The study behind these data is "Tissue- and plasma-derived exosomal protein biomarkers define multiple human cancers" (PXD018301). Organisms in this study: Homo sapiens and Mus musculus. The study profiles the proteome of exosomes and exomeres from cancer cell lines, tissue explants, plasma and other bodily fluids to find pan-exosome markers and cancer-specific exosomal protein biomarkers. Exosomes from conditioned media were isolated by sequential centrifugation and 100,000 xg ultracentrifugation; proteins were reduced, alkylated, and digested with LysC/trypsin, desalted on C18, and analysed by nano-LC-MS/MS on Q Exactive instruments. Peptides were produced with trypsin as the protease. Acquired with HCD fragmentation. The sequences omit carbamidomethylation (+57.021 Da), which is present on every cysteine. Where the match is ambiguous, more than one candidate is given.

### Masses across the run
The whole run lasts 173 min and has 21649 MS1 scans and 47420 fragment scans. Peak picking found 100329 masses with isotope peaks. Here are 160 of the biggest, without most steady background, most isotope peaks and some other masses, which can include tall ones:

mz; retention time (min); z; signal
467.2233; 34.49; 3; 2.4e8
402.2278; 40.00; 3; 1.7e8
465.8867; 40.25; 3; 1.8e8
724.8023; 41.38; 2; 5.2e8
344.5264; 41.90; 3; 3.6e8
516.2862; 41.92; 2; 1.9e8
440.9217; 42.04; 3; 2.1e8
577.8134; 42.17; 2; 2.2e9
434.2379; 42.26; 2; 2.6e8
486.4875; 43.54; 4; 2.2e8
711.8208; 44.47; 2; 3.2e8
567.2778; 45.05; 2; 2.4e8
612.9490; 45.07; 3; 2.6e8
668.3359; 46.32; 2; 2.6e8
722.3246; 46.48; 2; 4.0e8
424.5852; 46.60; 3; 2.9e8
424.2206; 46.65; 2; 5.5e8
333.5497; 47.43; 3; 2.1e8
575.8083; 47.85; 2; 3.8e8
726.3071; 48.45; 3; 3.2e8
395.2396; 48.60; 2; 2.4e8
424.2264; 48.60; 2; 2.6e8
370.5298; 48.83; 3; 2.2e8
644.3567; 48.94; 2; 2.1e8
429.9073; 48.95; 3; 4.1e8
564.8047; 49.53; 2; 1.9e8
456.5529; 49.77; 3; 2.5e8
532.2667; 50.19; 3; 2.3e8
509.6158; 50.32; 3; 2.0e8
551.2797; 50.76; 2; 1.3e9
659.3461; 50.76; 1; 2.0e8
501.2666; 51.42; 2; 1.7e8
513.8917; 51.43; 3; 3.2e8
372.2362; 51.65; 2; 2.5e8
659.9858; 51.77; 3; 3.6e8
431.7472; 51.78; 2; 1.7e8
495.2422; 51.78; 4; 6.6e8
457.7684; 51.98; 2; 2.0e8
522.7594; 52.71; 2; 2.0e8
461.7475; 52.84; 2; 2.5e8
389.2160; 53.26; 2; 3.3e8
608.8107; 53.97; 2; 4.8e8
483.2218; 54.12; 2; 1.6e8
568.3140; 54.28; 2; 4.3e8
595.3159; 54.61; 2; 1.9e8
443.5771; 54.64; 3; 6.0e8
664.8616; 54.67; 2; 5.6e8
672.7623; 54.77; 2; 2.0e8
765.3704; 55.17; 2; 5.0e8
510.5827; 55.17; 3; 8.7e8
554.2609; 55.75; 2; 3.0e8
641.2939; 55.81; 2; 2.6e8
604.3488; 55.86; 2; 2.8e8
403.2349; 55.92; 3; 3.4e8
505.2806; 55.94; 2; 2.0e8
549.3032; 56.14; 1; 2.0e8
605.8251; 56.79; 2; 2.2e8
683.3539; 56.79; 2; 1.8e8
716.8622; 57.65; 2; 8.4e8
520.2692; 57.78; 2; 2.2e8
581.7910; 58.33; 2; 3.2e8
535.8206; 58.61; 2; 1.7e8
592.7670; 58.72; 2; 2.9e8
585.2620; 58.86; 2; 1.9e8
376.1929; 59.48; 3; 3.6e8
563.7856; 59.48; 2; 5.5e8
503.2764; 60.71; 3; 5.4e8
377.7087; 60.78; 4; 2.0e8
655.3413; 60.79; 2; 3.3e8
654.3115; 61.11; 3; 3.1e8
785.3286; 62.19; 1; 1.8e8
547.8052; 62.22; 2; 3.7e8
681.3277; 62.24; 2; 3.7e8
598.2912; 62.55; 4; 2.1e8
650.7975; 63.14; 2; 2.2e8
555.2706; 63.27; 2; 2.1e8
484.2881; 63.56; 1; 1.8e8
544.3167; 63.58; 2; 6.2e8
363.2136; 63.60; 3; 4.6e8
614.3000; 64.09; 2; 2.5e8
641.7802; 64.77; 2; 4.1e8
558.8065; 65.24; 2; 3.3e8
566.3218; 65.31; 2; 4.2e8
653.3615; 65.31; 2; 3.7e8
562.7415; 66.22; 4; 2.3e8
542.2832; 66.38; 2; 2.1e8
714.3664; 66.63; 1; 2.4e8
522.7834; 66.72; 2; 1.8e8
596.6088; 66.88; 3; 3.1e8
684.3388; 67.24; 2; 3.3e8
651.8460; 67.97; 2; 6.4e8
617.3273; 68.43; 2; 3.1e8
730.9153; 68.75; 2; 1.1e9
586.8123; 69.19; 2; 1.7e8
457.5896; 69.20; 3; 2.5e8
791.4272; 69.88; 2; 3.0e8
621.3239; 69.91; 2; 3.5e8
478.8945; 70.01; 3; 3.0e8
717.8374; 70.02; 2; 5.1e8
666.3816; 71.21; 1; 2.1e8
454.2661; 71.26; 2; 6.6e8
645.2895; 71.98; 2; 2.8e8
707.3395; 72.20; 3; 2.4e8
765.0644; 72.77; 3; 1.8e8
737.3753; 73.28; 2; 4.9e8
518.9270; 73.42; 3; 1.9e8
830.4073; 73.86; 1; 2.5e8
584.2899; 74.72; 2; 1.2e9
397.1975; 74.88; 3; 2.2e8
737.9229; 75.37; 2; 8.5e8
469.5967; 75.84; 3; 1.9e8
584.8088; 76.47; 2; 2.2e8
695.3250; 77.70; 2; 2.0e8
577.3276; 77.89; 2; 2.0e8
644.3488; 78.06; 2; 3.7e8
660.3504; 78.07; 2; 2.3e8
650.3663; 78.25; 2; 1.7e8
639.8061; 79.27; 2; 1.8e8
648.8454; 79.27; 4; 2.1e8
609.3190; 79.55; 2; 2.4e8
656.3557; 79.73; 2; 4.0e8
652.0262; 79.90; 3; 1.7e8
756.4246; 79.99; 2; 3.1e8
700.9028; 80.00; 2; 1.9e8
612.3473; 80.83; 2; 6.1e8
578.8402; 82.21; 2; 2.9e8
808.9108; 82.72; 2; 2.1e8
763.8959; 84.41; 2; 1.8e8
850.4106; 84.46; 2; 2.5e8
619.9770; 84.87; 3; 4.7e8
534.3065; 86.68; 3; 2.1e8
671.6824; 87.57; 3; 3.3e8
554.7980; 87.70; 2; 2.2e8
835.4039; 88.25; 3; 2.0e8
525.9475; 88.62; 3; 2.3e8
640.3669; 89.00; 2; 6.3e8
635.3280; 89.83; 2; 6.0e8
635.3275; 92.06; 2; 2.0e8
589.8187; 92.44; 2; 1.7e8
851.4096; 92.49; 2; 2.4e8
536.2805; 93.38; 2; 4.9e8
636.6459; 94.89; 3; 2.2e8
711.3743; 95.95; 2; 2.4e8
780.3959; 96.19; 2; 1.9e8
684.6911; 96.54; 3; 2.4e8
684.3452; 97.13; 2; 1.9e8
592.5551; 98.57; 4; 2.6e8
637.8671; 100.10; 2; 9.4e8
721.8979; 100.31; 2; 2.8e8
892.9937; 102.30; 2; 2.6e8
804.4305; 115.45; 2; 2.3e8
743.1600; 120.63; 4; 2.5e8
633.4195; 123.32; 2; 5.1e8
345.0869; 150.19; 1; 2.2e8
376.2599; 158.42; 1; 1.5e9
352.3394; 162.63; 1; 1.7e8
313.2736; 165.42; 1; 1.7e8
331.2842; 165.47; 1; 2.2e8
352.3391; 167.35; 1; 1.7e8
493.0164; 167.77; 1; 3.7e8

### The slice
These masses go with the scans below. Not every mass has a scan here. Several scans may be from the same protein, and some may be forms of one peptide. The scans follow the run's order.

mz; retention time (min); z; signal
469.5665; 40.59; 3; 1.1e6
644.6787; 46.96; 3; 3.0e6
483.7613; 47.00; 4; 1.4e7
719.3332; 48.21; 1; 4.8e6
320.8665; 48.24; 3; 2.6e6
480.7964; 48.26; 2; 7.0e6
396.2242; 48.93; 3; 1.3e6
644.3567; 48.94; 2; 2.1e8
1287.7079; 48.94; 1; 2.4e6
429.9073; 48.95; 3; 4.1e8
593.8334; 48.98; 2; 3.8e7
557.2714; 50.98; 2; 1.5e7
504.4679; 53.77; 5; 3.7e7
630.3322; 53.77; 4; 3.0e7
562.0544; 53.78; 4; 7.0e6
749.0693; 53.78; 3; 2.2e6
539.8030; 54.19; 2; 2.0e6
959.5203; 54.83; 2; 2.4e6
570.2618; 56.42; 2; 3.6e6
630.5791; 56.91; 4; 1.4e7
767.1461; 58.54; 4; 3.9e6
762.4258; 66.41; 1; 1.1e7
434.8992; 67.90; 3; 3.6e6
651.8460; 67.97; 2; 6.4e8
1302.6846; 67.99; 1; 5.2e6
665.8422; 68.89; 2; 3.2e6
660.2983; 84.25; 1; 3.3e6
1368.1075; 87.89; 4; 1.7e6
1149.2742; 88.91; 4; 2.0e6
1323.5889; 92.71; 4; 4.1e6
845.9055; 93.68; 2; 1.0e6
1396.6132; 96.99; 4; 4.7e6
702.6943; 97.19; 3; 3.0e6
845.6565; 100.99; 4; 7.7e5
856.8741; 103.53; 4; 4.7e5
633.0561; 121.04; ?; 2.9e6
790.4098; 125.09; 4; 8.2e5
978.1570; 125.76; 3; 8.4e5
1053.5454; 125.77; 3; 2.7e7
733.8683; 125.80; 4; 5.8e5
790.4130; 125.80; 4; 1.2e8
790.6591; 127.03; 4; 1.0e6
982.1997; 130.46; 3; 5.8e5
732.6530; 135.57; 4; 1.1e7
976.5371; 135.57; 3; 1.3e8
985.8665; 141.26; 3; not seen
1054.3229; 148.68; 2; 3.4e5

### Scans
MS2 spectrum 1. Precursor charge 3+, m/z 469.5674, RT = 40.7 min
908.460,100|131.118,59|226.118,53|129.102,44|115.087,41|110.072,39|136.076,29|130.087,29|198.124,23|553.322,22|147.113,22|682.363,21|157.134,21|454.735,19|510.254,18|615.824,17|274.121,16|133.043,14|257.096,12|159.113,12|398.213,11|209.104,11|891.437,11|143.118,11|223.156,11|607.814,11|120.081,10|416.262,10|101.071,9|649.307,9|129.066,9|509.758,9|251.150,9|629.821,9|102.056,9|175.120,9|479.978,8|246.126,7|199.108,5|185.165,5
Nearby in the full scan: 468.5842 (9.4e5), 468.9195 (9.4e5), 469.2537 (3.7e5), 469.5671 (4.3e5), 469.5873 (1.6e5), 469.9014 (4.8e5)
ID: ICPQPEEHRIQ (99%)
Identified fragments: 416.26 -> y3, 553.32 -> y4, 682.36 -> y5, 908.46 -> y7, 454.74 -> y7++, 274.12 -> b2, 129.07 -> y1-H2O, 891.44 -> y7-NH3, 509.76 -> y8-H2O++, 510.25 -> y8-NH3++, 246.13 -> a2, 649.31 -> int PEEHR, 101.07 -> Q immonium, 102.06 -> E immonium, 110.07 -> H immonium, 133.04 -> C(cam) immonium

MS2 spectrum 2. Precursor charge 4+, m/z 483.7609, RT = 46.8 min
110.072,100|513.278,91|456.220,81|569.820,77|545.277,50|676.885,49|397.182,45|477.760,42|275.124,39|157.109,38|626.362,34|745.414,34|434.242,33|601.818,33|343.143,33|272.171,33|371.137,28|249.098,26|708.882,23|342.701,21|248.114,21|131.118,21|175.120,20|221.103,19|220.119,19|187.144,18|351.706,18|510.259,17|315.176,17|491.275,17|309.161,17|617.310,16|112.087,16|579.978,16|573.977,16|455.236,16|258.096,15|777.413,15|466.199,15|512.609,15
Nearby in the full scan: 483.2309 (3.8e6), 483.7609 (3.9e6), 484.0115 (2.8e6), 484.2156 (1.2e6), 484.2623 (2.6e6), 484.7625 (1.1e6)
ID: IQHHTLLASPVRAEM(ox)GR (90%)
Identified fragments: 175.12 -> y1, 545.28 -> y10++, 601.82 -> y11++, 708.88 -> y13++, 777.41 -> y14++, 617.31 -> b5, 309.16 -> b5++, 157.11 -> y1-H2O, 315.18 -> y3-CH4SO, 513.28 -> y10-CH4SO++, 569.82 -> y11-CH4SO++, 676.89 -> y13-CH4SO++, 745.41 -> y14-CH4SO++, 110.07 -> H immonium, 112.09 -> R-NH3 immonium

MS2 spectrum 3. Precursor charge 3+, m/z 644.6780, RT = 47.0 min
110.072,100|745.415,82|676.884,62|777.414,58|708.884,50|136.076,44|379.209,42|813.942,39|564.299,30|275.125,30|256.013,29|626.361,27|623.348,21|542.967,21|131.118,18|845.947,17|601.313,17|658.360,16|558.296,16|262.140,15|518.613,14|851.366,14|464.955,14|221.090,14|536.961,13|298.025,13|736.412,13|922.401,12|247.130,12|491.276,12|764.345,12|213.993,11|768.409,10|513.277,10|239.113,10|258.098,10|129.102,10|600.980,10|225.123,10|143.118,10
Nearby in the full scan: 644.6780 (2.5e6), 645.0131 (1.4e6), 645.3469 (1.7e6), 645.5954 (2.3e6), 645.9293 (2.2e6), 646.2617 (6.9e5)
ID: IQHHTLLASPVRAEM(ox)GR (90%)
Identified fragments: 658.36 -> y12++, 708.88 -> y13++, 777.41 -> y14++, 518.61 -> y14+++, 845.95 -> y15++, 564.30 -> y15+++, 379.21 -> b3, 626.36 -> y12-CH4SO++, 676.88 -> y13-CH4SO++, 745.42 -> y14-CH4SO++, 768.41 -> y14-H2O++, 813.94 -> y15-CH4SO++, 225.12 -> b2-NH3, 623.35 -> prec-CH4SO+++, 110.07 -> H immonium

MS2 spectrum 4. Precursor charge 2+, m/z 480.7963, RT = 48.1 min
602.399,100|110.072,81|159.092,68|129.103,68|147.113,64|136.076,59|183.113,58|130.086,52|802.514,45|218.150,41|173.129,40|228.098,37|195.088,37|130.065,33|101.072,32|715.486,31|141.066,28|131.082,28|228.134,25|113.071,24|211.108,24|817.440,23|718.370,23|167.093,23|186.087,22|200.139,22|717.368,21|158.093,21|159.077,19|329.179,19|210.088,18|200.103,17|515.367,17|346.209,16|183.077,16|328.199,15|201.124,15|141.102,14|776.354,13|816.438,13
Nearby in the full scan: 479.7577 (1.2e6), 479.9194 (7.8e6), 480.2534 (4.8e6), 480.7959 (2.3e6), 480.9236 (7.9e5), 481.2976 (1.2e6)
ID: GTSLSIRVK (99%)
Identified fragments: 147.11 -> y1, 515.37 -> y4, 602.40 -> y5, 715.49 -> y6, 802.51 -> y7, 159.08 -> b2, 129.10 -> y1-H2O, 130.09 -> y1-NH3, 141.07 -> b2-H2O, 228.10 -> b3-H2O, 131.08 -> a2

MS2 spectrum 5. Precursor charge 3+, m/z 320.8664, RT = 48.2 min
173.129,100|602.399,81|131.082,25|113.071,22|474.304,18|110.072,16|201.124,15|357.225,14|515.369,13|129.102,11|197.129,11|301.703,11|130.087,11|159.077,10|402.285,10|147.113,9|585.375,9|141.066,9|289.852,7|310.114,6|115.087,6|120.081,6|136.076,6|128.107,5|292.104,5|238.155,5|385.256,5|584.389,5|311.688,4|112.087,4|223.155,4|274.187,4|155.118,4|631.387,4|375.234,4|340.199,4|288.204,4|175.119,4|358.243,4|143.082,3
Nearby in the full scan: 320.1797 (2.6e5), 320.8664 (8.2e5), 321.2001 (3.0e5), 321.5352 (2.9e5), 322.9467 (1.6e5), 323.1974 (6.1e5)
Same neutral mass as scan 4, in a different charge state and at about the same time. Recurring here: scan 4's b2, y1, y4 and y5.
ID: GTSLSIRVK (99%)
Identified fragments: 147.11 -> y1, 402.29 -> y3, 515.37 -> y4, 602.40 -> y5, 301.70 -> y5++, 358.24 -> y6++, 159.08 -> b2, 129.10 -> y1-H2O, 130.09 -> y1-NH3, 385.26 -> y3-NH3, 584.39 -> y5-H2O, 585.38 -> y5-NH3, 141.07 -> b2-H2O, 131.08 -> a2, 173.13 -> int SL-CO, 201.12 -> int SL, 357.23 -> int SIR, 112.09 -> R-NH3 immonium

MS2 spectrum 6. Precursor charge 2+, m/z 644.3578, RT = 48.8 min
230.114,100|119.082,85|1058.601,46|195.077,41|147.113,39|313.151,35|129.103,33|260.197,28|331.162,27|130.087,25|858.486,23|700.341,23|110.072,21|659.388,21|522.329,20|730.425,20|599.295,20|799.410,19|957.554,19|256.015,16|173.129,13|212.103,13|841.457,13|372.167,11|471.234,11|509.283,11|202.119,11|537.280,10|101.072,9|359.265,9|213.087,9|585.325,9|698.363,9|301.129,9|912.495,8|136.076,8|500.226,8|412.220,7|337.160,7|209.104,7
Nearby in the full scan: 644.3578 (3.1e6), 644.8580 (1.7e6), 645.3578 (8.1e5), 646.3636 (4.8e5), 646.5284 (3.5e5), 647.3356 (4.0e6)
ID: TQTVQAHYVLK (99%)
Identified fragments: 147.11 -> y1, 260.20 -> y2, 359.27 -> y3, 522.33 -> y4, 659.39 -> y5, 730.43 -> y6, 858.49 -> y7, 957.55 -> y8, 1058.60 -> y9, 230.11 -> b2, 331.16 -> b3, 129.10 -> y1-H2O, 130.09 -> y1-NH3, 841.46 -> y7-NH3, 585.33 -> y10-NH3++, 212.10 -> b2-H2O, 213.09 -> b2-NH3, 313.15 -> b3-H2O, 412.22 -> b4-H2O, 202.12 -> a2, 209.10 -> int AH, 301.13 -> int HY, 337.16 -> int QAH, 372.17 -> int AHY, 471.23 -> int AHYV, 500.23 -> int QAHY, 101.07 -> Q immonium, 110.07 -> H immonium, 136.08 -> Y immonium

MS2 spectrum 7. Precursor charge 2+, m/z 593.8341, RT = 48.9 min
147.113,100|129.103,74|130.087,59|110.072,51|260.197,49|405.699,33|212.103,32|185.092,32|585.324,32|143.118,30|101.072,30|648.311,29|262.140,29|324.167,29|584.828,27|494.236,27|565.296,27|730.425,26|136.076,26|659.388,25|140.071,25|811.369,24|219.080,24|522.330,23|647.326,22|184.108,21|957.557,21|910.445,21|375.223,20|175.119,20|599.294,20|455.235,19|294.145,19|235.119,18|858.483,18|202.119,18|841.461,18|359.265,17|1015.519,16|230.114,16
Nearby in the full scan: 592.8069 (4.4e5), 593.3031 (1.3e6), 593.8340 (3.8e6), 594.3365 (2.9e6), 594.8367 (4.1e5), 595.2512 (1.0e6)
Compared with scan 6, the neutral mass is about 101.05 Da lighter. Recurring here: scan 6's y1, y2, y3, y4, y5, y6, y7 and y8. Shifted by that mass: that scan's b3 to 230.11 (b2 here).
ID: QTVQAHYVLK (99%)
Identified fragments: 147.11 -> y1, 260.20 -> y2, 359.27 -> y3, 522.33 -> y4, 659.39 -> y5, 730.43 -> y6, 858.48 -> y7, 957.56 -> y8, 230.11 -> b2, 129.10 -> y1-H2O, 130.09 -> y1-NH3, 841.46 -> y7-NH3, 212.10 -> b2-H2O, 647.33 -> b6-H2O, 648.31 -> b6-NH3, 324.17 -> b6-H2O++, 811.37 -> b7-NH3, 405.70 -> b7-H2O++, 910.45 -> b8-NH3, 455.24 -> b8-H2O++, 101.07 -> a1, 202.12 -> a2, 584.83 -> prec-H2O++, 585.32 -> prec-NH3++, 110.07 -> H immonium, 136.08 -> Y immonium

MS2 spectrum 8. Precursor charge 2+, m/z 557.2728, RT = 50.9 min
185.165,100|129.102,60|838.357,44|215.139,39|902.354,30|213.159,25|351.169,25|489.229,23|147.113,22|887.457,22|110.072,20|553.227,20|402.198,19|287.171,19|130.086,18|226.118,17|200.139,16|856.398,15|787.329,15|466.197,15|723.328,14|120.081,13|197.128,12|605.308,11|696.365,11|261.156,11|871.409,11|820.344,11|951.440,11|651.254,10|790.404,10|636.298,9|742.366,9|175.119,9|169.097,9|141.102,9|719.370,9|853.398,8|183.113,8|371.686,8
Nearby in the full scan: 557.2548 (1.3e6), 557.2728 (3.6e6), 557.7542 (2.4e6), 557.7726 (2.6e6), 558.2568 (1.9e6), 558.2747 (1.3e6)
ID: EIEHCLANK (99%)
Identified fragments: 147.11 -> y1, 261.16 -> y2, 605.31 -> y5, 742.37 -> y6, 371.69 -> y6++, 871.41 -> y7, 129.10 -> y1-H2O, 130.09 -> y1-NH3, 651.25 -> b5-H2O, 215.14 -> a2, 110.07 -> H immonium

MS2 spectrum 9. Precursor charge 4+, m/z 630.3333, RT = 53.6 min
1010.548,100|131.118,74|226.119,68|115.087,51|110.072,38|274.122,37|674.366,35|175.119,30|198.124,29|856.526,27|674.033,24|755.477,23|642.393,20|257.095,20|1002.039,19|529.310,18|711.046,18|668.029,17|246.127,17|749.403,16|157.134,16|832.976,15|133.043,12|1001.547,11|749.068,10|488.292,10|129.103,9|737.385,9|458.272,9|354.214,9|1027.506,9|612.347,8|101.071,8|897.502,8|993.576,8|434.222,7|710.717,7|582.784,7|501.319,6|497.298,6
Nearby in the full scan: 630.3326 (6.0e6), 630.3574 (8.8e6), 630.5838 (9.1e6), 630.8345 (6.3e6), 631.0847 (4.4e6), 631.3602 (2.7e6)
ID: ICPQPEEHRIQHHTLLASPVR (99%)
Identified fragments: 175.12 -> y1, 458.27 -> y4, 529.31 -> y5, 642.39 -> y6, 755.48 -> y7, 856.53 -> y8, 993.58 -> y9, 497.30 -> y9++, 832.98 -> y14++, 897.50 -> y15++, 1010.55 -> y17++, 674.03 -> y17+++, 749.07 -> y19+++, 274.12 -> b2, 354.21 -> y3-NH3, 488.29 -> y9-H2O++, 1001.55 -> y17-H2O++, 1002.04 -> y17-NH3++, 246.13 -> a2, 198.12 -> int PQ-CO, 226.12 -> int PQ, 101.07 -> Q immonium, 110.07 -> H immonium, 133.04 -> C(cam) immonium, 674.37 -> y17+++ isotope, 749.40 -> y19+++ isotope

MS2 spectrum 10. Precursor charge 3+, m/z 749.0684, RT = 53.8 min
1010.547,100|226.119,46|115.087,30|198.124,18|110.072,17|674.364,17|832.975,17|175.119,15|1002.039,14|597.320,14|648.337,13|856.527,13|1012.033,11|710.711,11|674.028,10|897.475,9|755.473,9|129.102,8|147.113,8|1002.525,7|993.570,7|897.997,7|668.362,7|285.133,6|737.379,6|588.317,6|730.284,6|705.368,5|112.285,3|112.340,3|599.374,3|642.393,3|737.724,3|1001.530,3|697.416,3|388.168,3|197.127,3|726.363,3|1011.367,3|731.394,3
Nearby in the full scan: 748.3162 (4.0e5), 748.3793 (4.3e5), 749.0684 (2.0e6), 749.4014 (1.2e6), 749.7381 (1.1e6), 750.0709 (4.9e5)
Against scan 9, this peptide measures about 273.12 Da lighter. The two peak together, so the shorter may have broken off the longer in the ion source. Shared peaks include scan 9's y1, y6, y7, y8, y14++, y17++ and y17+++.
ID: PQPEEHRIQHHTLLASPVR (90%)
Identified fragments: 175.12 -> y1, 642.39 -> y6, 755.47 -> y7, 856.53 -> y8, 832.98 -> y14++, 1010.55 -> y17++, 674.03 -> y17+++, 226.12 -> b2, 1001.53 -> y17-H2O++, 1002.04 -> y17-NH3++, 198.12 -> a2, 197.13 -> int PV, 110.07 -> H immonium, 674.36 -> y17+++ isotope

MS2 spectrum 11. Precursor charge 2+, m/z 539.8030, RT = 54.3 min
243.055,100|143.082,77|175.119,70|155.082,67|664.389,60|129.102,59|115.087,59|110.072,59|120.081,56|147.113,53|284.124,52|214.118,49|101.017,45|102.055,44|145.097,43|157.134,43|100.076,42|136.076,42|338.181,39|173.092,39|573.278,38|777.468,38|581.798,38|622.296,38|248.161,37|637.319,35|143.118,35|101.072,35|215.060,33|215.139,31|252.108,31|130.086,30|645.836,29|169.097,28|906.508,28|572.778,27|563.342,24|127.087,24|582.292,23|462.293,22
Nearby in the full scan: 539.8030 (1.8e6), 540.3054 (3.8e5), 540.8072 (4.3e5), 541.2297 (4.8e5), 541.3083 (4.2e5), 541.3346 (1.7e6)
ID: ATEITTTITK (99%)
Identified fragments: 147.11 -> y1, 248.16 -> y2, 462.29 -> y4, 563.34 -> y5, 664.39 -> y6, 777.47 -> y7, 906.51 -> y8, 173.09 -> b2, 129.10 -> y1-H2O, 130.09 -> y1-NH3, 155.08 -> b2-H2O, 284.12 -> b3-H2O, 145.10 -> a2, 102.06 -> E immonium

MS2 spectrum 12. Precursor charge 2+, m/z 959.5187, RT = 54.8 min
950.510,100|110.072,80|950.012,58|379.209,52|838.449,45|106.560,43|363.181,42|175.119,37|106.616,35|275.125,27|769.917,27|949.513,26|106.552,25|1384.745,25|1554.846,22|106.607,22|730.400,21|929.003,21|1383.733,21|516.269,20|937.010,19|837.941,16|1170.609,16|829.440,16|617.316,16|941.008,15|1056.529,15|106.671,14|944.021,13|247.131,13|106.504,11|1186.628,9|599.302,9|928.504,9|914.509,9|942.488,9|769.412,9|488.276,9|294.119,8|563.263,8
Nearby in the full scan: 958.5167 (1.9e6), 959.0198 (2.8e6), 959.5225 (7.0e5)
ID: IQHHTLLASPVRAEMGR as its M+2 isotope (99%)
Identified fragments: 175.12 -> y1, 363.18 -> y3, 563.26 -> y5, 1186.63 -> y11, 769.41 -> y14++, 837.94 -> y15++, 379.21 -> b3, 516.27 -> b4, 617.32 -> b5, 730.40 -> b6, 1056.53 -> y10-NH3, 1383.73 -> y13-NH3, 829.44 -> y15-NH3++, 599.30 -> b5-H2O, 488.28 -> a4, 949.51 -> prec-H2O++, 950.01 -> prec-NH3++, 247.13 -> int HH-CO, 275.13 -> int HH, 110.07 -> H immonium, 769.92 -> y14++ isotope, 838.45 -> y15++ isotope, 950.51 -> prec-NH3++ isotope, 1384.75 -> y13-NH3 isotope

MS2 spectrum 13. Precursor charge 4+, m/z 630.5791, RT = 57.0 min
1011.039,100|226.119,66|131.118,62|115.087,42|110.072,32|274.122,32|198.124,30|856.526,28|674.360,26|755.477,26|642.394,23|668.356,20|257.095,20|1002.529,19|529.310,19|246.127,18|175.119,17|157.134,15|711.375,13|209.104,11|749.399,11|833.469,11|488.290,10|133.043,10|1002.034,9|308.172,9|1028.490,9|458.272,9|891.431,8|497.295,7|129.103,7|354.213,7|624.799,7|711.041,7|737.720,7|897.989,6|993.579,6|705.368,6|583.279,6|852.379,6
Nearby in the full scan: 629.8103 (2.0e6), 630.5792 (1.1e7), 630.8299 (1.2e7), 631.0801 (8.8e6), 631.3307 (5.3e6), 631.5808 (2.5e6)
Against scan 9, the neutral mass is about 0.98 Da heavier. The peaks in common include that scan's y1, y4, y5, y6, y7, y8, y9 and y9++. Moved by the same mass, divided by the ion's charge: scan 9's y14++ to 833.47, y15++ to 897.99, y17++ to 1011.04, y17+++ to 674.36, y19+++ to 749.40.
ID: ICPQPEEHRIQ(deam)HHTLLASPVR (70%); else ICPQPEEHR(cit)IQHHTLLASPVR (25%)
The peaks do not settle the modification site.
Identified fragments for the first candidate: 175.12 -> y1, 458.27 -> y4, 529.31 -> y5, 642.39 -> y6, 755.48 -> y7, 856.53 -> y8, 993.58 -> y9, 497.30 -> y9++, 833.47 -> y14++, 897.99 -> y15++, 1011.04 -> y17++, 674.36 -> y17+++, 749.40 -> y19+++, 274.12 -> b2, 354.21 -> y3-NH3, 488.29 -> y9-H2O++, 1002.03 -> y17-H2O++, 1002.53 -> y17-NH3++, 246.13 -> a2, 198.12 -> int PQ-CO, 226.12 -> int PQ, 110.07 -> H immonium, 133.04 -> C(cam) immonium

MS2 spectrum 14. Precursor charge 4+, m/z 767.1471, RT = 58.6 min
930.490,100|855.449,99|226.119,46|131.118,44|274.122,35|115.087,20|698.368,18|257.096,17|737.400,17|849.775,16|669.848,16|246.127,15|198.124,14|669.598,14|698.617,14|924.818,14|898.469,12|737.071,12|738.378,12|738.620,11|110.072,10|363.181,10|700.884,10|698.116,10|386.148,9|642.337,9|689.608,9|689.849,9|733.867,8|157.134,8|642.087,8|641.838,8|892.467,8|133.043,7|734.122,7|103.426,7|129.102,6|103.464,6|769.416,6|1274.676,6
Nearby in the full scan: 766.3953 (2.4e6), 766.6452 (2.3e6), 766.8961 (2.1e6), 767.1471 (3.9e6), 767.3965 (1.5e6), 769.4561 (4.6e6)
ID: ICPQPEEHRIQHHTLLASPVRAEMGR as its M+3 isotope (60%)
Identified fragments: 363.18 -> y3, 700.88 -> y13++, 769.42 -> y14++, 737.07 -> y19+++, 855.45 -> y22+++, 930.49 -> y24+++, 698.12 -> y24++++, 274.12 -> b2, 898.47 -> y8-NH3, 641.84 -> y12-NH3++, 246.13 -> a2, 198.12 -> int PQ-CO, 226.12 -> int PQ, 386.15 -> int CPQ, 110.07 -> H immonium, 133.04 -> C(cam) immonium, 642.34 -> y12-NH3++ isotope, 698.37 -> y24++++ isotope, 698.62 -> y24++++ 2nd isotope, 737.40 -> y19+++ isotope

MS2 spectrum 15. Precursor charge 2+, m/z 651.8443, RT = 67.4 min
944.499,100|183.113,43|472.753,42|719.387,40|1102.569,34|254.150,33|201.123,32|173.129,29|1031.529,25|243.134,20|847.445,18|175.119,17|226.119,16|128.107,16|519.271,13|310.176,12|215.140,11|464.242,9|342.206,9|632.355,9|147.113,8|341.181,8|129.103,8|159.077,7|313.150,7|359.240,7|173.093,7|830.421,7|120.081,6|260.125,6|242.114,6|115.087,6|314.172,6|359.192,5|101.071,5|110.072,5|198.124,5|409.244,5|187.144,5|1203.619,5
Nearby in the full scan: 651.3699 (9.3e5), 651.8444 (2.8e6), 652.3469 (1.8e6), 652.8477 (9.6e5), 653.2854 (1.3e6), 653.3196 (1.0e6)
ID: VTASPQSLCALR (99%)
Identified fragments: 175.12 -> y1, 359.24 -> y3, 519.27 -> y4, 632.36 -> y5, 719.39 -> y6, 847.45 -> y7, 944.50 -> y8, 472.75 -> y8++, 1031.53 -> y9, 1102.57 -> y10, 1203.62 -> y11, 201.12 -> b2, 359.19 -> b4, 830.42 -> y7-NH3, 464.24 -> y8-NH3++, 183.11 -> b2-H2O, 254.15 -> b3-H2O, 341.18 -> b4-H2O, 173.13 -> a2, 159.08 -> int AS, 173.09 -> int TA, 198.12 -> int PQ-CO, 226.12 -> int PQ, 242.11 -> int TAS-H2O, 260.13 -> int TAS, 313.15 -> int SPQ, 101.07 -> Q immonium

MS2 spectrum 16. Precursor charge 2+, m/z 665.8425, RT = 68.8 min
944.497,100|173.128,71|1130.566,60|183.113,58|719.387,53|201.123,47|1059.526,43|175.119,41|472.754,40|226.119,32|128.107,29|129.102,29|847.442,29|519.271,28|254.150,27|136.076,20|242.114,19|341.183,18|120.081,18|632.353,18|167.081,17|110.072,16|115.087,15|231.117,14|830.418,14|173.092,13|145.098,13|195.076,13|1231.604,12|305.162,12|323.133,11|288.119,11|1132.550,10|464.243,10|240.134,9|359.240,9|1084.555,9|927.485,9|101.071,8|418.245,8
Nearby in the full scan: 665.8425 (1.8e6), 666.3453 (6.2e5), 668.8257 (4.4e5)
Compared with scan 15, this peptide measures about 28.00 Da heavier. Recurring here: that scan's y1, y3, y4, y5, y6, y7, y8 and y8++. Shifted by that mass: scan 15's y9 to 1059.53, y10 to 1130.57, y11 to 1231.60.
ID: VTAS(fo)PQSLCALR (90%)
Identified fragments: 175.12 -> y1, 359.24 -> y3, 519.27 -> y4, 632.35 -> y5, 719.39 -> y6, 847.44 -> y7, 944.50 -> y8, 472.75 -> y8++, 1059.53 -> y9, 1130.57 -> y10, 1231.60 -> y11, 201.12 -> b2, 830.42 -> y7-NH3, 464.24 -> y8-NH3++, 183.11 -> b2-H2O, 254.15 -> b3-H2O, 173.13 -> a2, 145.10 -> int TA-CO, 173.09 -> int TA, 226.12 -> int PQ, 288.12 -> int TAS(fo), 101.07 -> Q immonium

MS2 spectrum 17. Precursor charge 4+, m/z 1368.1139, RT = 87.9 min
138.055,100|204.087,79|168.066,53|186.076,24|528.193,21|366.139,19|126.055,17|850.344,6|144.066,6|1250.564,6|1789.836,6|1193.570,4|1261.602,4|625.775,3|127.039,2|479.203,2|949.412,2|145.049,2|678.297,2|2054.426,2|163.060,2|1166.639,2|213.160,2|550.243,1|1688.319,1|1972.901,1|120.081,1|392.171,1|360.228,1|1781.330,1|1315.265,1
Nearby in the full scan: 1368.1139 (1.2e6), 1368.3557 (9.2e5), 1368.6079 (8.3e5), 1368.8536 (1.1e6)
ID: no confident match

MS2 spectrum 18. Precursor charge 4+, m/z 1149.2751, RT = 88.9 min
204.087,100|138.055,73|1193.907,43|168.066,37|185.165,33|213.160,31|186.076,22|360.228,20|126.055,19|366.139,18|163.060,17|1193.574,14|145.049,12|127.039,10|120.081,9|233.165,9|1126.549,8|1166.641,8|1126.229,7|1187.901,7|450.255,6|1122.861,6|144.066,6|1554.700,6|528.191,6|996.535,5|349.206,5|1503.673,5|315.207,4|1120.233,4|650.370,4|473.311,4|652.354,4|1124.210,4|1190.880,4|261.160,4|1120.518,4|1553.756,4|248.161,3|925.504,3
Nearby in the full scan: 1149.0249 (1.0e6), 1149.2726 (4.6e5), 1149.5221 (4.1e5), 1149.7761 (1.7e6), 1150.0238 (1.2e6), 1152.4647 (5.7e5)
ID: unknown

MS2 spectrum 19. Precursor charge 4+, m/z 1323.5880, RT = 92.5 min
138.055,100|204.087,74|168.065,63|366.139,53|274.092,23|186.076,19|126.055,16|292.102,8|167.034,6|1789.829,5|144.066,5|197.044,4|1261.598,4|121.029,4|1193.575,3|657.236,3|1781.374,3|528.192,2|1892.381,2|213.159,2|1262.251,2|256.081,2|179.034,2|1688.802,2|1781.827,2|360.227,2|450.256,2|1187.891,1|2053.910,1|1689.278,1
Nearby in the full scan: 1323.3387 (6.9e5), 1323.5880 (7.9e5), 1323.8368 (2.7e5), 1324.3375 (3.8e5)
ID: unassigned

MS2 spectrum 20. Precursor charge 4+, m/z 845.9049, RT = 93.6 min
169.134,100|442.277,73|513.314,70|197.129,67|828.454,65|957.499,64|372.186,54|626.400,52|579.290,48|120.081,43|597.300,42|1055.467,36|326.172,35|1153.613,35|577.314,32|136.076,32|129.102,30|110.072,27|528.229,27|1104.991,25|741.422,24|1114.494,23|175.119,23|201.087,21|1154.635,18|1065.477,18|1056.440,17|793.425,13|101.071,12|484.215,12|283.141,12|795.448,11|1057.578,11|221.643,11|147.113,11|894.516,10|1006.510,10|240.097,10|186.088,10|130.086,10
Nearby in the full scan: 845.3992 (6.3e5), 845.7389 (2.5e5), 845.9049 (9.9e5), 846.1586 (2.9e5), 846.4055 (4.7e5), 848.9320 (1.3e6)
ID: SGTHTLPVEQGDMQ(deam)GHFSMSVPVESDIAPVAR (30%); else SGTHTLPVEQ(deam)GDMQGHFSMSVPVESDIAPVAR (30%); else SGTHTLPVEQGDMQGHFSMSVPVESDIAPVAR as its M+1 isotope (25%)
Identified fragments for the first candidate: 175.12 -> y1, 442.28 -> y4, 221.64 -> y4++, 513.31 -> y5, 626.40 -> y6, 741.42 -> y7, 828.45 -> y8, 957.50 -> y9, 1153.61 -> y11, 577.31 -> y11++, 484.22 -> b5, 597.30 -> b6, 793.43 -> b8, 1114.49 -> b21++, 579.29 -> b6-H2O, 1056.44 -> b20-NH3++, 169.13 -> int PV-CO, 186.09 -> int QG, 197.13 -> int PV, 326.17 -> int PVE, 528.23 -> int PVESD, 101.07 -> Q immonium, 110.07 -> H immonium, 120.08 -> F immonium

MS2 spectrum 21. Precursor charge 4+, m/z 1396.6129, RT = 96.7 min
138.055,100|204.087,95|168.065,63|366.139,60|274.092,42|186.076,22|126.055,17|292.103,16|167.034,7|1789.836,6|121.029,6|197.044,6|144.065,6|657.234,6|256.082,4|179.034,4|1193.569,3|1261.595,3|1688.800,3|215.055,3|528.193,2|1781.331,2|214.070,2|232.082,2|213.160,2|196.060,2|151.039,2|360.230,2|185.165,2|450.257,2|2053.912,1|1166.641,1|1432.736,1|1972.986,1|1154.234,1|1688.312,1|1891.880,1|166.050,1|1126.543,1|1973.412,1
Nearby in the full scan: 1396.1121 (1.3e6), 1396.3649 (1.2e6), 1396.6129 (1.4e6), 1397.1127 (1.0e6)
ID: none found

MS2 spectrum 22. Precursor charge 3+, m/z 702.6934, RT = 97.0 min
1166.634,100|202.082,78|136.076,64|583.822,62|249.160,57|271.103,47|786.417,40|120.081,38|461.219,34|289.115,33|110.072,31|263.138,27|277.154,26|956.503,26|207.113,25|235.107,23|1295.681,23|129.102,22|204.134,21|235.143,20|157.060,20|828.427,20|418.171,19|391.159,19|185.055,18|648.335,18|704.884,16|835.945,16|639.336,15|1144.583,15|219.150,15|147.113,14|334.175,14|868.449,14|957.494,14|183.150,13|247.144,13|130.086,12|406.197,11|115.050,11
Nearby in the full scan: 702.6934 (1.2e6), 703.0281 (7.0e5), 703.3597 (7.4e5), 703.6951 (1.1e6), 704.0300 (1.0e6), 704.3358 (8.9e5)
ID: SNSFVYLEPLPRELPCGK (99%)
Identified fragments: 147.11 -> y1, 204.13 -> y2, 461.22 -> y4, 956.50 -> y8, 1166.63 -> y10, 583.82 -> y10++, 1295.68 -> y11, 648.34 -> y11++, 704.88 -> y12++, 786.42 -> y13++, 835.95 -> y14++, 202.08 -> b2, 289.12 -> b3, 129.10 -> y1-H2O, 130.09 -> y1-NH3, 639.34 -> y11-H2O++, 185.06 -> b2-NH3, 271.10 -> b3-H2O, 418.17 -> b4-H2O, 207.11 -> int SF-CO, 219.15 -> int FV-CO, 235.11 -> int SF, 235.14 -> int VY-CO, 247.14 -> int FV, 249.16 -> int YL-CO, 263.14 -> int VY, 277.15 -> int YL, 334.18 -> int SFV, 406.20 -> int YLE, 120.08 -> F immonium, 136.08 -> Y immonium

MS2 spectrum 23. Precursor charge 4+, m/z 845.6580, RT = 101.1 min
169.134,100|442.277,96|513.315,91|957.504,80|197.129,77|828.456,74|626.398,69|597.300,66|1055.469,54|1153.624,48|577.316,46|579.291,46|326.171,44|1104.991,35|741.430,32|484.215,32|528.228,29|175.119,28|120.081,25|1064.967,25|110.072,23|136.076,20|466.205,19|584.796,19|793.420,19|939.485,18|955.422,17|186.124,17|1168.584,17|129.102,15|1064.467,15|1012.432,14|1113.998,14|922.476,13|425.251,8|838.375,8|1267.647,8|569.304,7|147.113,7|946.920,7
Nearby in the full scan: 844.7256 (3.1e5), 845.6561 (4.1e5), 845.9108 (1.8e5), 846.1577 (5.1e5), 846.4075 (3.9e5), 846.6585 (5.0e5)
ID: SGTHTLPVEQGDMQGHFSMSVPVESDIAPVAR (90%)
Identified fragments: 175.12 -> y1, 442.28 -> y4, 513.32 -> y5, 626.40 -> y6, 741.43 -> y7, 828.46 -> y8, 957.50 -> y9, 1153.62 -> y11, 577.32 -> y11++, 484.22 -> b5, 597.30 -> b6, 793.42 -> b8, 922.48 -> b9, 838.38 -> b16++, 955.42 -> b18++, 1064.47 -> b20++, 1114.00 -> b21++, 425.25 -> y4-NH3, 939.49 -> y9-H2O, 466.21 -> b5-H2O, 579.29 -> b6-H2O, 946.92 -> b18-NH3++, 1012.43 -> b19-NH3++, 1055.47 -> b20-H2O++, 1104.99 -> b21-H2O++, 569.30 -> a6, 169.13 -> int PV-CO, 197.13 -> int PV, 326.17 -> int PVE, 528.23 -> int PVESD, 110.07 -> H immonium, 120.08 -> F immonium, 1064.97 -> b20++ isotope

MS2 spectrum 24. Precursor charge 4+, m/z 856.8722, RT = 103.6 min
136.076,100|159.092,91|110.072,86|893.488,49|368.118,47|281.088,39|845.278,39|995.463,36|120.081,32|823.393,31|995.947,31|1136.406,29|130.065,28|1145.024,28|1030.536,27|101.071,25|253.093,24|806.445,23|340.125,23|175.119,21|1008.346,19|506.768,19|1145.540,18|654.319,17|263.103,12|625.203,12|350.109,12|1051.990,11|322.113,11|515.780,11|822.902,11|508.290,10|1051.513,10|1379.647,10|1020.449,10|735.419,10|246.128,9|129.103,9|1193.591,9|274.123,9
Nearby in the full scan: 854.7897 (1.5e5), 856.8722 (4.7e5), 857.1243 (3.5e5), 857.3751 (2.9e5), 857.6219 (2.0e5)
ID: (fo)-DHSPCYGYQWLSEEHQDAYHSANLVFSR (55%); else DHS(fo)PCYGYQWLSEEHQDAYHSANLVFSR (30%)
The peaks do not settle the modification site.
Identified fragments for the first candidate: 175.12 -> y1, 508.29 -> y4, 735.42 -> y6, 806.45 -> y7, 893.49 -> y8, 1030.54 -> y9, 515.78 -> y9++, 1193.59 -> y10, 1379.65 -> y12, 822.90 -> y14++, 995.46 -> y17++, 1051.99 -> y18++, 1145.02 -> y19++, 281.09 -> b2, 368.12 -> b3, 625.20 -> b5, 845.28 -> b7, 1008.35 -> b8, 1136.41 -> b9, 506.77 -> y9-H2O++, 350.11 -> b3-H2O, 253.09 -> a2, 340.13 -> a3, 101.07 -> Q immonium, 110.07 -> H immonium, 120.08 -> F immonium, 136.08 -> Y immonium, 159.09 -> W immonium

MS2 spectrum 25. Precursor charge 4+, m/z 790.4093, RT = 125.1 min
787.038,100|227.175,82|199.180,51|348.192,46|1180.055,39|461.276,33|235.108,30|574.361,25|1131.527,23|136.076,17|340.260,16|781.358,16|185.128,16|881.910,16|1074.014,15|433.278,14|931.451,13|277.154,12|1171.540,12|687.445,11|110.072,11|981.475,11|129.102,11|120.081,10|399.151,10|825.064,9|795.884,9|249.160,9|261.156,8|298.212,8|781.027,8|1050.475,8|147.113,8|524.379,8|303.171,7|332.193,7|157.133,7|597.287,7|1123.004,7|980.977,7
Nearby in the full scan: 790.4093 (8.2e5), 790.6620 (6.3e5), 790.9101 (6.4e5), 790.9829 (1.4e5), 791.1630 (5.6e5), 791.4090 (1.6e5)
ID: LLIYAILPDGEVVGDSARYEIEHCLANK (99%)
Identified fragments: 147.11 -> y1, 261.16 -> y2, 332.19 -> y3, 795.88 -> y13++, 881.91 -> y15++, 931.45 -> y16++, 980.98 -> y17++, 1074.01 -> y19++, 1131.53 -> y20++, 1180.06 -> y21++, 787.04 -> y21+++, 227.18 -> b2, 340.26 -> b3, 574.36 -> b5, 687.45 -> b6, 129.10 -> y1-H2O, 1123.00 -> y20-NH3++, 1171.54 -> y21-NH3++, 199.18 -> a2, 157.13 -> int AI-CO, 185.13 -> int AI, 235.11 -> int YA, 249.16 -> int IY-CO, 277.15 -> int IY, 298.21 -> int AIL, 348.19 -> int IYA, 399.15 -> int PDGE, 461.28 -> int LIYA, 597.29 -> int PDGEVV, 110.07 -> H immonium, 136.08 -> Y immonium, 981.48 -> y17++ isotope

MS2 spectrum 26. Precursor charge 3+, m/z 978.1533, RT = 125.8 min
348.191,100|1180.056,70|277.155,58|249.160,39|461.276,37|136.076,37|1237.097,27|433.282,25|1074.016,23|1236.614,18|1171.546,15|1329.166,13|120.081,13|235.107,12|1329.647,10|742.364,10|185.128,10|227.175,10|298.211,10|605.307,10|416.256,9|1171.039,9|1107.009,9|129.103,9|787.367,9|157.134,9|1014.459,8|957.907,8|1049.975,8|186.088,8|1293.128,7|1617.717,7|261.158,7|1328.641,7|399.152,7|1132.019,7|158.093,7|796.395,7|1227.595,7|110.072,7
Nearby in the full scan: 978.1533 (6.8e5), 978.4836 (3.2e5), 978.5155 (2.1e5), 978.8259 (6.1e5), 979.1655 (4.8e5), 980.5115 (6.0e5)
Relative to scan 25, this peptide measures about 226.17 Da lighter. The peaks in common include scan 25's y2, y19++ and y21++. Moved by the same mass: scan 25's b5 to 348.19 (b3 here), b6 to 461.28 (b4 here).
ID: IYAILPDGEVVGDSARYEIEHCLANK (90%)
Identified fragments: 261.16 -> y2, 605.31 -> y5, 742.36 -> y6, 1074.02 -> y19++, 1180.06 -> y21++, 1236.61 -> y22++, 1293.13 -> y23++, 1328.64 -> y24++, 277.16 -> b2, 348.19 -> b3, 461.28 -> b4, 129.10 -> y1-H2O, 787.37 -> y13-NH3++, 1171.04 -> y21-H2O++, 1171.55 -> y21-NH3++, 1227.60 -> y22-H2O++, 249.16 -> a2, 433.28 -> a4, 157.13 -> int AI-CO, 158.09 -> int AN-CO, 185.13 -> int AI, 186.09 -> int AN, 227.18 -> int IL, 235.11 -> int YA, 298.21 -> int AIL, 399.15 -> int PDGE, 110.07 -> H immonium, 136.08 -> Y immonium

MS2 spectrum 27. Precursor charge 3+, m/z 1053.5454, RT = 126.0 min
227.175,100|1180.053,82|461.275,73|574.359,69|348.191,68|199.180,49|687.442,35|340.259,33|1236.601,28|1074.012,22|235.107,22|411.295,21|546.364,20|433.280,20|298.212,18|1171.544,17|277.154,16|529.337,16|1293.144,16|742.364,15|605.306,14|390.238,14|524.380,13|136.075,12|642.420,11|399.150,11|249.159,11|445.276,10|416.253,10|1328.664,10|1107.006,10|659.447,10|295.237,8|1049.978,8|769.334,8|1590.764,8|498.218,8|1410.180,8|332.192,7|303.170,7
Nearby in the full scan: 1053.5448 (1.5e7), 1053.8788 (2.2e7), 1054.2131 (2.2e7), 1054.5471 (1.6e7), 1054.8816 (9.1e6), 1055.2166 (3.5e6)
The same neutral mass as scan 25, at another charge. The peaks in common include that scan's b2, b3, b5, b6, y3, y19++ and y21++.
ID: LLIYAILPDGEVVGDSARYEIEHCLANK (90%)
Identified fragments: 332.19 -> y3, 445.28 -> y4, 605.31 -> y5, 742.36 -> y6, 1590.76 -> y13, 1074.01 -> y19++, 1180.05 -> y21++, 1236.60 -> y22++, 1293.14 -> y23++, 1328.66 -> y24++, 1410.18 -> y25++, 227.18 -> b2, 340.26 -> b3, 574.36 -> b5, 687.44 -> b6, 1171.54 -> y21-NH3++, 199.18 -> a2, 546.36 -> a5, 659.45 -> a6, 235.11 -> int YA, 249.16 -> int IY-CO, 277.15 -> int IY, 298.21 -> int AIL, 348.19 -> int IYA, 390.24 -> int LIY, 399.15 -> int PDGE, 461.28 -> int LIYA, 498.22 -> int PDGEV, 136.08 -> Y immonium

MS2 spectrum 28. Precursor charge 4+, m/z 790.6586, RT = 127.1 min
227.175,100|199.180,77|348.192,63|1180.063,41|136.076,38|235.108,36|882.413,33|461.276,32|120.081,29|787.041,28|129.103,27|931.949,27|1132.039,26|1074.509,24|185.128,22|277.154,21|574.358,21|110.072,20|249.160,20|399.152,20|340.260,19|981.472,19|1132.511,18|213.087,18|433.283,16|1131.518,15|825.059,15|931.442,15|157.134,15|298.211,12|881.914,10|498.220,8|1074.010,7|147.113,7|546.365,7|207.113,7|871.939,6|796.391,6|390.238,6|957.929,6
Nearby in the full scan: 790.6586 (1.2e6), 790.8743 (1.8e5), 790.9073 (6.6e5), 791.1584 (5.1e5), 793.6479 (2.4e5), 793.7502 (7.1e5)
ID: LLIYAILPDGEVVGDSARYEIEHCLAN(deam)K (35%); else LLIYAILPDGEVVGDSARYEIEHCLANK as its M+1 isotope (5%)
Identified fragments for the first candidate: 147.11 -> y1, 796.39 -> y13++, 882.41 -> y15++, 931.95 -> y16++, 981.47 -> y17++, 1074.51 -> y19++, 1132.04 -> y20++, 825.06 -> y22+++, 227.18 -> b2, 340.26 -> b3, 574.36 -> b5, 129.10 -> y1-H2O, 199.18 -> a2, 546.37 -> a5, 157.13 -> int AI-CO, 185.13 -> int AI, 207.11 -> int YA-CO, 213.09 -> int PD, 235.11 -> int YA, 249.16 -> int IY-CO, 277.15 -> int IY, 298.21 -> int AIL, 348.19 -> int IYA, 390.24 -> int LIY, 399.15 -> int PDGE, 461.28 -> int LIYA, 498.22 -> int PDGEV, 110.07 -> H immonium, 136.08 -> Y immonium

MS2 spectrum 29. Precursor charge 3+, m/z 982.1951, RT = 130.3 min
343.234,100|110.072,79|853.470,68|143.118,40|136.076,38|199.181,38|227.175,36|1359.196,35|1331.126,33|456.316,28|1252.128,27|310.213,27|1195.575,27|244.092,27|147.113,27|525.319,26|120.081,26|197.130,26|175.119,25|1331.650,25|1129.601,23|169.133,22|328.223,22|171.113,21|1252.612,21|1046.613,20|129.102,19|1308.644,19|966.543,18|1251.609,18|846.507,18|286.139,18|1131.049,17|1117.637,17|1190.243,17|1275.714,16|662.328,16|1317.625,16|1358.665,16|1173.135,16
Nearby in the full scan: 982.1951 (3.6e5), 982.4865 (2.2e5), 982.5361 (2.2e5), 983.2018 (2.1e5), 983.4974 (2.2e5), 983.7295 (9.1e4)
ID: unidentified

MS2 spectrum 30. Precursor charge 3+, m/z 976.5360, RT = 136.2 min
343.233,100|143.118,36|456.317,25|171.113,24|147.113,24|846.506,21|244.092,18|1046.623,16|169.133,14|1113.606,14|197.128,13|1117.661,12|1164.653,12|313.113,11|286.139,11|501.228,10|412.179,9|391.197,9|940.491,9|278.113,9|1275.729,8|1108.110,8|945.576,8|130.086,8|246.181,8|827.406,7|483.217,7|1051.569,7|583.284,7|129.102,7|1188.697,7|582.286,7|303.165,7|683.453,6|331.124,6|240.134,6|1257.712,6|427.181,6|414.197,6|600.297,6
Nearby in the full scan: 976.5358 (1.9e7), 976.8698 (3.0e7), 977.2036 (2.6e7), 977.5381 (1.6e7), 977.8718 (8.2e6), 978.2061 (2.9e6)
ID: AVDQSVLLMRPEAELSAATVYNLLPVK (99%)
Identified fragments: 147.11 -> y1, 246.18 -> y2, 343.23 -> y3, 456.32 -> y4, 846.51 -> y7, 945.58 -> y8, 1046.62 -> y9, 1117.66 -> y10, 1188.70 -> y11, 1275.73 -> y12, 1051.57 -> y19++, 1108.11 -> y20++, 1164.65 -> y21++, 1257.71 -> y23++, 171.11 -> b2, 286.14 -> b3, 414.20 -> b4, 501.23 -> b5, 600.30 -> b6, 1113.61 -> b10, 129.10 -> y1-H2O, 130.09 -> y1-NH3, 483.22 -> b5-H2O, 582.29 -> b6-H2O, 143.12 -> a2, 169.13 -> int PV-CO, 197.13 -> int PV, 244.09 -> int DQ, 278.11 -> int YN, 313.11 -> int DQS-H2O, 331.12 -> int DQS, 391.20 -> int YNL, 427.18 -> int PEAE

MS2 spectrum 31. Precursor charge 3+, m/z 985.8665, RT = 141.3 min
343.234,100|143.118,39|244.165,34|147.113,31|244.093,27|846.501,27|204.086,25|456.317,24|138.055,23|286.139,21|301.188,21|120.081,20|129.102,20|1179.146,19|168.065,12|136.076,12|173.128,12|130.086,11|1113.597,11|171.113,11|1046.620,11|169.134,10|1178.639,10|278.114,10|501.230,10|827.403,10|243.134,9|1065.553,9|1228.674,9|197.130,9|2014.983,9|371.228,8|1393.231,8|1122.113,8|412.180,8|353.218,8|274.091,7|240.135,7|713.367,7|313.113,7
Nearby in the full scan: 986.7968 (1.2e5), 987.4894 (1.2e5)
ID: AVDQSVLLMRPEAELS(fo)AATVYNLLPVK (35%)
Identified fragments: 147.11 -> y1, 343.23 -> y3, 456.32 -> y4, 846.50 -> y7, 1046.62 -> y9, 1065.55 -> y19++, 1122.11 -> y20++, 1178.64 -> y21++, 1393.23 -> y25++, 171.11 -> b2, 286.14 -> b3, 501.23 -> b5, 1113.60 -> b10, 129.10 -> y1-H2O, 130.09 -> y1-NH3, 143.12 -> a2, 169.13 -> int PV-CO, 197.13 -> int PV, 243.13 -> int EL, 244.09 -> int DQ, 278.11 -> int YN, 136.08 -> Y immonium, 1179.15 -> y21++ isotope

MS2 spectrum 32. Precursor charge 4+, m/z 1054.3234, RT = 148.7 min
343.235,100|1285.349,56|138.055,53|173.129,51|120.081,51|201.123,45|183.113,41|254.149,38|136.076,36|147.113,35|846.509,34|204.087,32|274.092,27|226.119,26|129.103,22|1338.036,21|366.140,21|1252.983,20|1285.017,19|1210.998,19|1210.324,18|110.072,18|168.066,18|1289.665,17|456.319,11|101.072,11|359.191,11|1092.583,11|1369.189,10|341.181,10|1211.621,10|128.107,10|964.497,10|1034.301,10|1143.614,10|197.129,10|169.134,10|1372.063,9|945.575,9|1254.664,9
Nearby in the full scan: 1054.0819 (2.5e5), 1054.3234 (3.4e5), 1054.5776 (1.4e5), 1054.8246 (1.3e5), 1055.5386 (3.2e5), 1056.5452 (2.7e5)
ID: VTASPQSLCALRAVDQSVLLMRPEAELSAATVYNLLPVK as its M+3 isotope (60%)
Identified fragments: 147.11 -> y1, 343.24 -> y3, 456.32 -> y4, 846.51 -> y7, 945.58 -> y8, 1285.02 -> y35+++, 201.12 -> b2, 359.19 -> b4, 129.10 -> y1-H2O, 183.11 -> b2-H2O, 254.15 -> b3-H2O, 341.18 -> b4-H2O, 173.13 -> a2, 169.13 -> int PV-CO, 197.13 -> int PV, 226.12 -> int PQ, 101.07 -> Q immonium, 136.08 -> Y immonium, 1285.35 -> y35+++ isotope

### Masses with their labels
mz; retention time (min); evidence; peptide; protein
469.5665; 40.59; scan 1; ICPQPEEHRIQ; A2M of Bos taurus, a contaminant
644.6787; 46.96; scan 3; IQHHTLLASPVRAEM(ox)GR; A2M of Bos taurus, a contaminant
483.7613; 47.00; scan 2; IQHHTLLASPVRAEM(ox)GR; A2M of Bos taurus, a contaminant
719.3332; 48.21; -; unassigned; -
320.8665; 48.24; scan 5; GTSLSIRVK; A2M of Bos taurus, a contaminant
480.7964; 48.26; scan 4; GTSLSIRVK; A2M of Bos taurus, a contaminant
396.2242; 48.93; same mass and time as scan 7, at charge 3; QTVQAHYVLK; A2M of Bos taurus, a contaminant
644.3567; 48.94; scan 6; TQTVQAHYVLK; A2M of Bos taurus, a contaminant
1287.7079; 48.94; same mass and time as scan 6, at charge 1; TQTVQAHYVLK; A2M of Bos taurus, a contaminant
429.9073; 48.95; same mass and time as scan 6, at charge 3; TQTVQAHYVLK; A2M of Bos taurus, a contaminant
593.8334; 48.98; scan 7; QTVQAHYVLK; A2M of Bos taurus, a contaminant
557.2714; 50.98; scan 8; EIEHCLANK; A2M of Bos taurus, a contaminant
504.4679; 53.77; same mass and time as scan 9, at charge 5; ICPQPEEHRIQHHTLLASPVR; A2M of Bos taurus, a contaminant
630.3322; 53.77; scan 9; ICPQPEEHRIQHHTLLASPVR; A2M of Bos taurus, a contaminant
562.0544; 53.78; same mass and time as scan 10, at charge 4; PQPEEHRIQHHTLLASPVR; A2M of Bos taurus, a contaminant
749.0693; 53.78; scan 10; PQPEEHRIQHHTLLASPVR; A2M of Bos taurus, a contaminant
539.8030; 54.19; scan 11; ATEITTTITK; A2M of Bos taurus, a contaminant
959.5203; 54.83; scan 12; IQHHTLLASPVRAEMGR as its M+2 isotope; A2M of Bos taurus, a contaminant
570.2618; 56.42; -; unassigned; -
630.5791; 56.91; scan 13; ICPQPEEHRIQ(deam)HHTLLASPVR (site uncertain); A2M of Bos taurus, a contaminant
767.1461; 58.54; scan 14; ICPQPEEHRIQHHTLLASPVRAEMGR as its M+3 isotope (uncertain); A2M of Bos taurus, a contaminant, if the peptide is right
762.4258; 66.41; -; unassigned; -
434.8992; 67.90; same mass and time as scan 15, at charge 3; VTASPQSLCALR; A2M of Bos taurus, a contaminant
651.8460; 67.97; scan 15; VTASPQSLCALR; A2M of Bos taurus, a contaminant
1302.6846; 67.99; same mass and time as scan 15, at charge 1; VTASPQSLCALR; A2M of Bos taurus, a contaminant
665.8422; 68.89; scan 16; VTAS(fo)PQSLCALR; A2M of Bos taurus, a contaminant
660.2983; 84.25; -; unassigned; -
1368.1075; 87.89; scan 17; unassigned; -
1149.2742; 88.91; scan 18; unassigned; -
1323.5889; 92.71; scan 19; unassigned; -
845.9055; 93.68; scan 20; SGTHTLPVEQGDMQ(deam)GHFSMSVPVESDIAPVAR (modification uncertain); A2M of Bos taurus, a contaminant
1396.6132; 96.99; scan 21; unassigned; -
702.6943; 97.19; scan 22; SNSFVYLEPLPRELPCGK; A2M of Bos taurus, a contaminant
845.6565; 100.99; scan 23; SGTHTLPVEQGDMQGHFSMSVPVESDIAPVAR; A2M of Bos taurus, a contaminant
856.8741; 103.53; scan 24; (fo)-DHSPCYGYQWLSEEHQDAYHSANLVFSR (site uncertain); A2M of Bos taurus, a contaminant
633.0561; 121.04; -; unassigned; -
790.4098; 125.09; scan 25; LLIYAILPDGEVVGDSARYEIEHCLANK; A2M of Bos taurus, a contaminant
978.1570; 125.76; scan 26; IYAILPDGEVVGDSARYEIEHCLANK; A2M of Bos taurus, a contaminant
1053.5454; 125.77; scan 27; LLIYAILPDGEVVGDSARYEIEHCLANK; A2M of Bos taurus, a contaminant
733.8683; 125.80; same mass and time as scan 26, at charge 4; IYAILPDGEVVGDSARYEIEHCLANK; A2M of Bos taurus, a contaminant
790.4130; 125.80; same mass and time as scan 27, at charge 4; LLIYAILPDGEVVGDSARYEIEHCLANK; A2M of Bos taurus, a contaminant
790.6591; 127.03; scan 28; LLIYAILPDGEVVGDSARYEIEHCLAN(deam)K (only a guess); A2M of Bos taurus, a contaminant, if the peptide is right
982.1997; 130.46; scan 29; unassigned; -
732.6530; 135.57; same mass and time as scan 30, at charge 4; AVDQSVLLMRPEAELSAATVYNLLPVK; A2M of Bos taurus, a contaminant
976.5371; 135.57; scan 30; AVDQSVLLMRPEAELSAATVYNLLPVK; A2M of Bos taurus, a contaminant
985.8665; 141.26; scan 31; AVDQSVLLMRPEAELS(fo)AATVYNLLPVK (only a guess); A2M of Bos taurus, a contaminant, if the peptide is right
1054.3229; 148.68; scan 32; VTASPQSLCALRAVDQSVLLMRPEAELSAATVYNLLPVK as its M+3 isotope (uncertain); A2M of Bos taurus, a contaminant, if the peptide is right

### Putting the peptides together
- Scans 1, 2, 3, 4, 5, 6, 7, 8, 9, 10, 11, 12, 13, 15, 16, 20, 22, 23, 24, 25, 26, 27 and 30: 16 peptides of Alpha-2-macroglobulin (A2M, Q7SIH1, Bos taurus), a common contaminant. These scans cover residues 340-349, 416-424, 427-483, 508-567, 587-625 and 690-715 of its 1510 residues. Scans 14, 28, 31 and 32 may belong here too.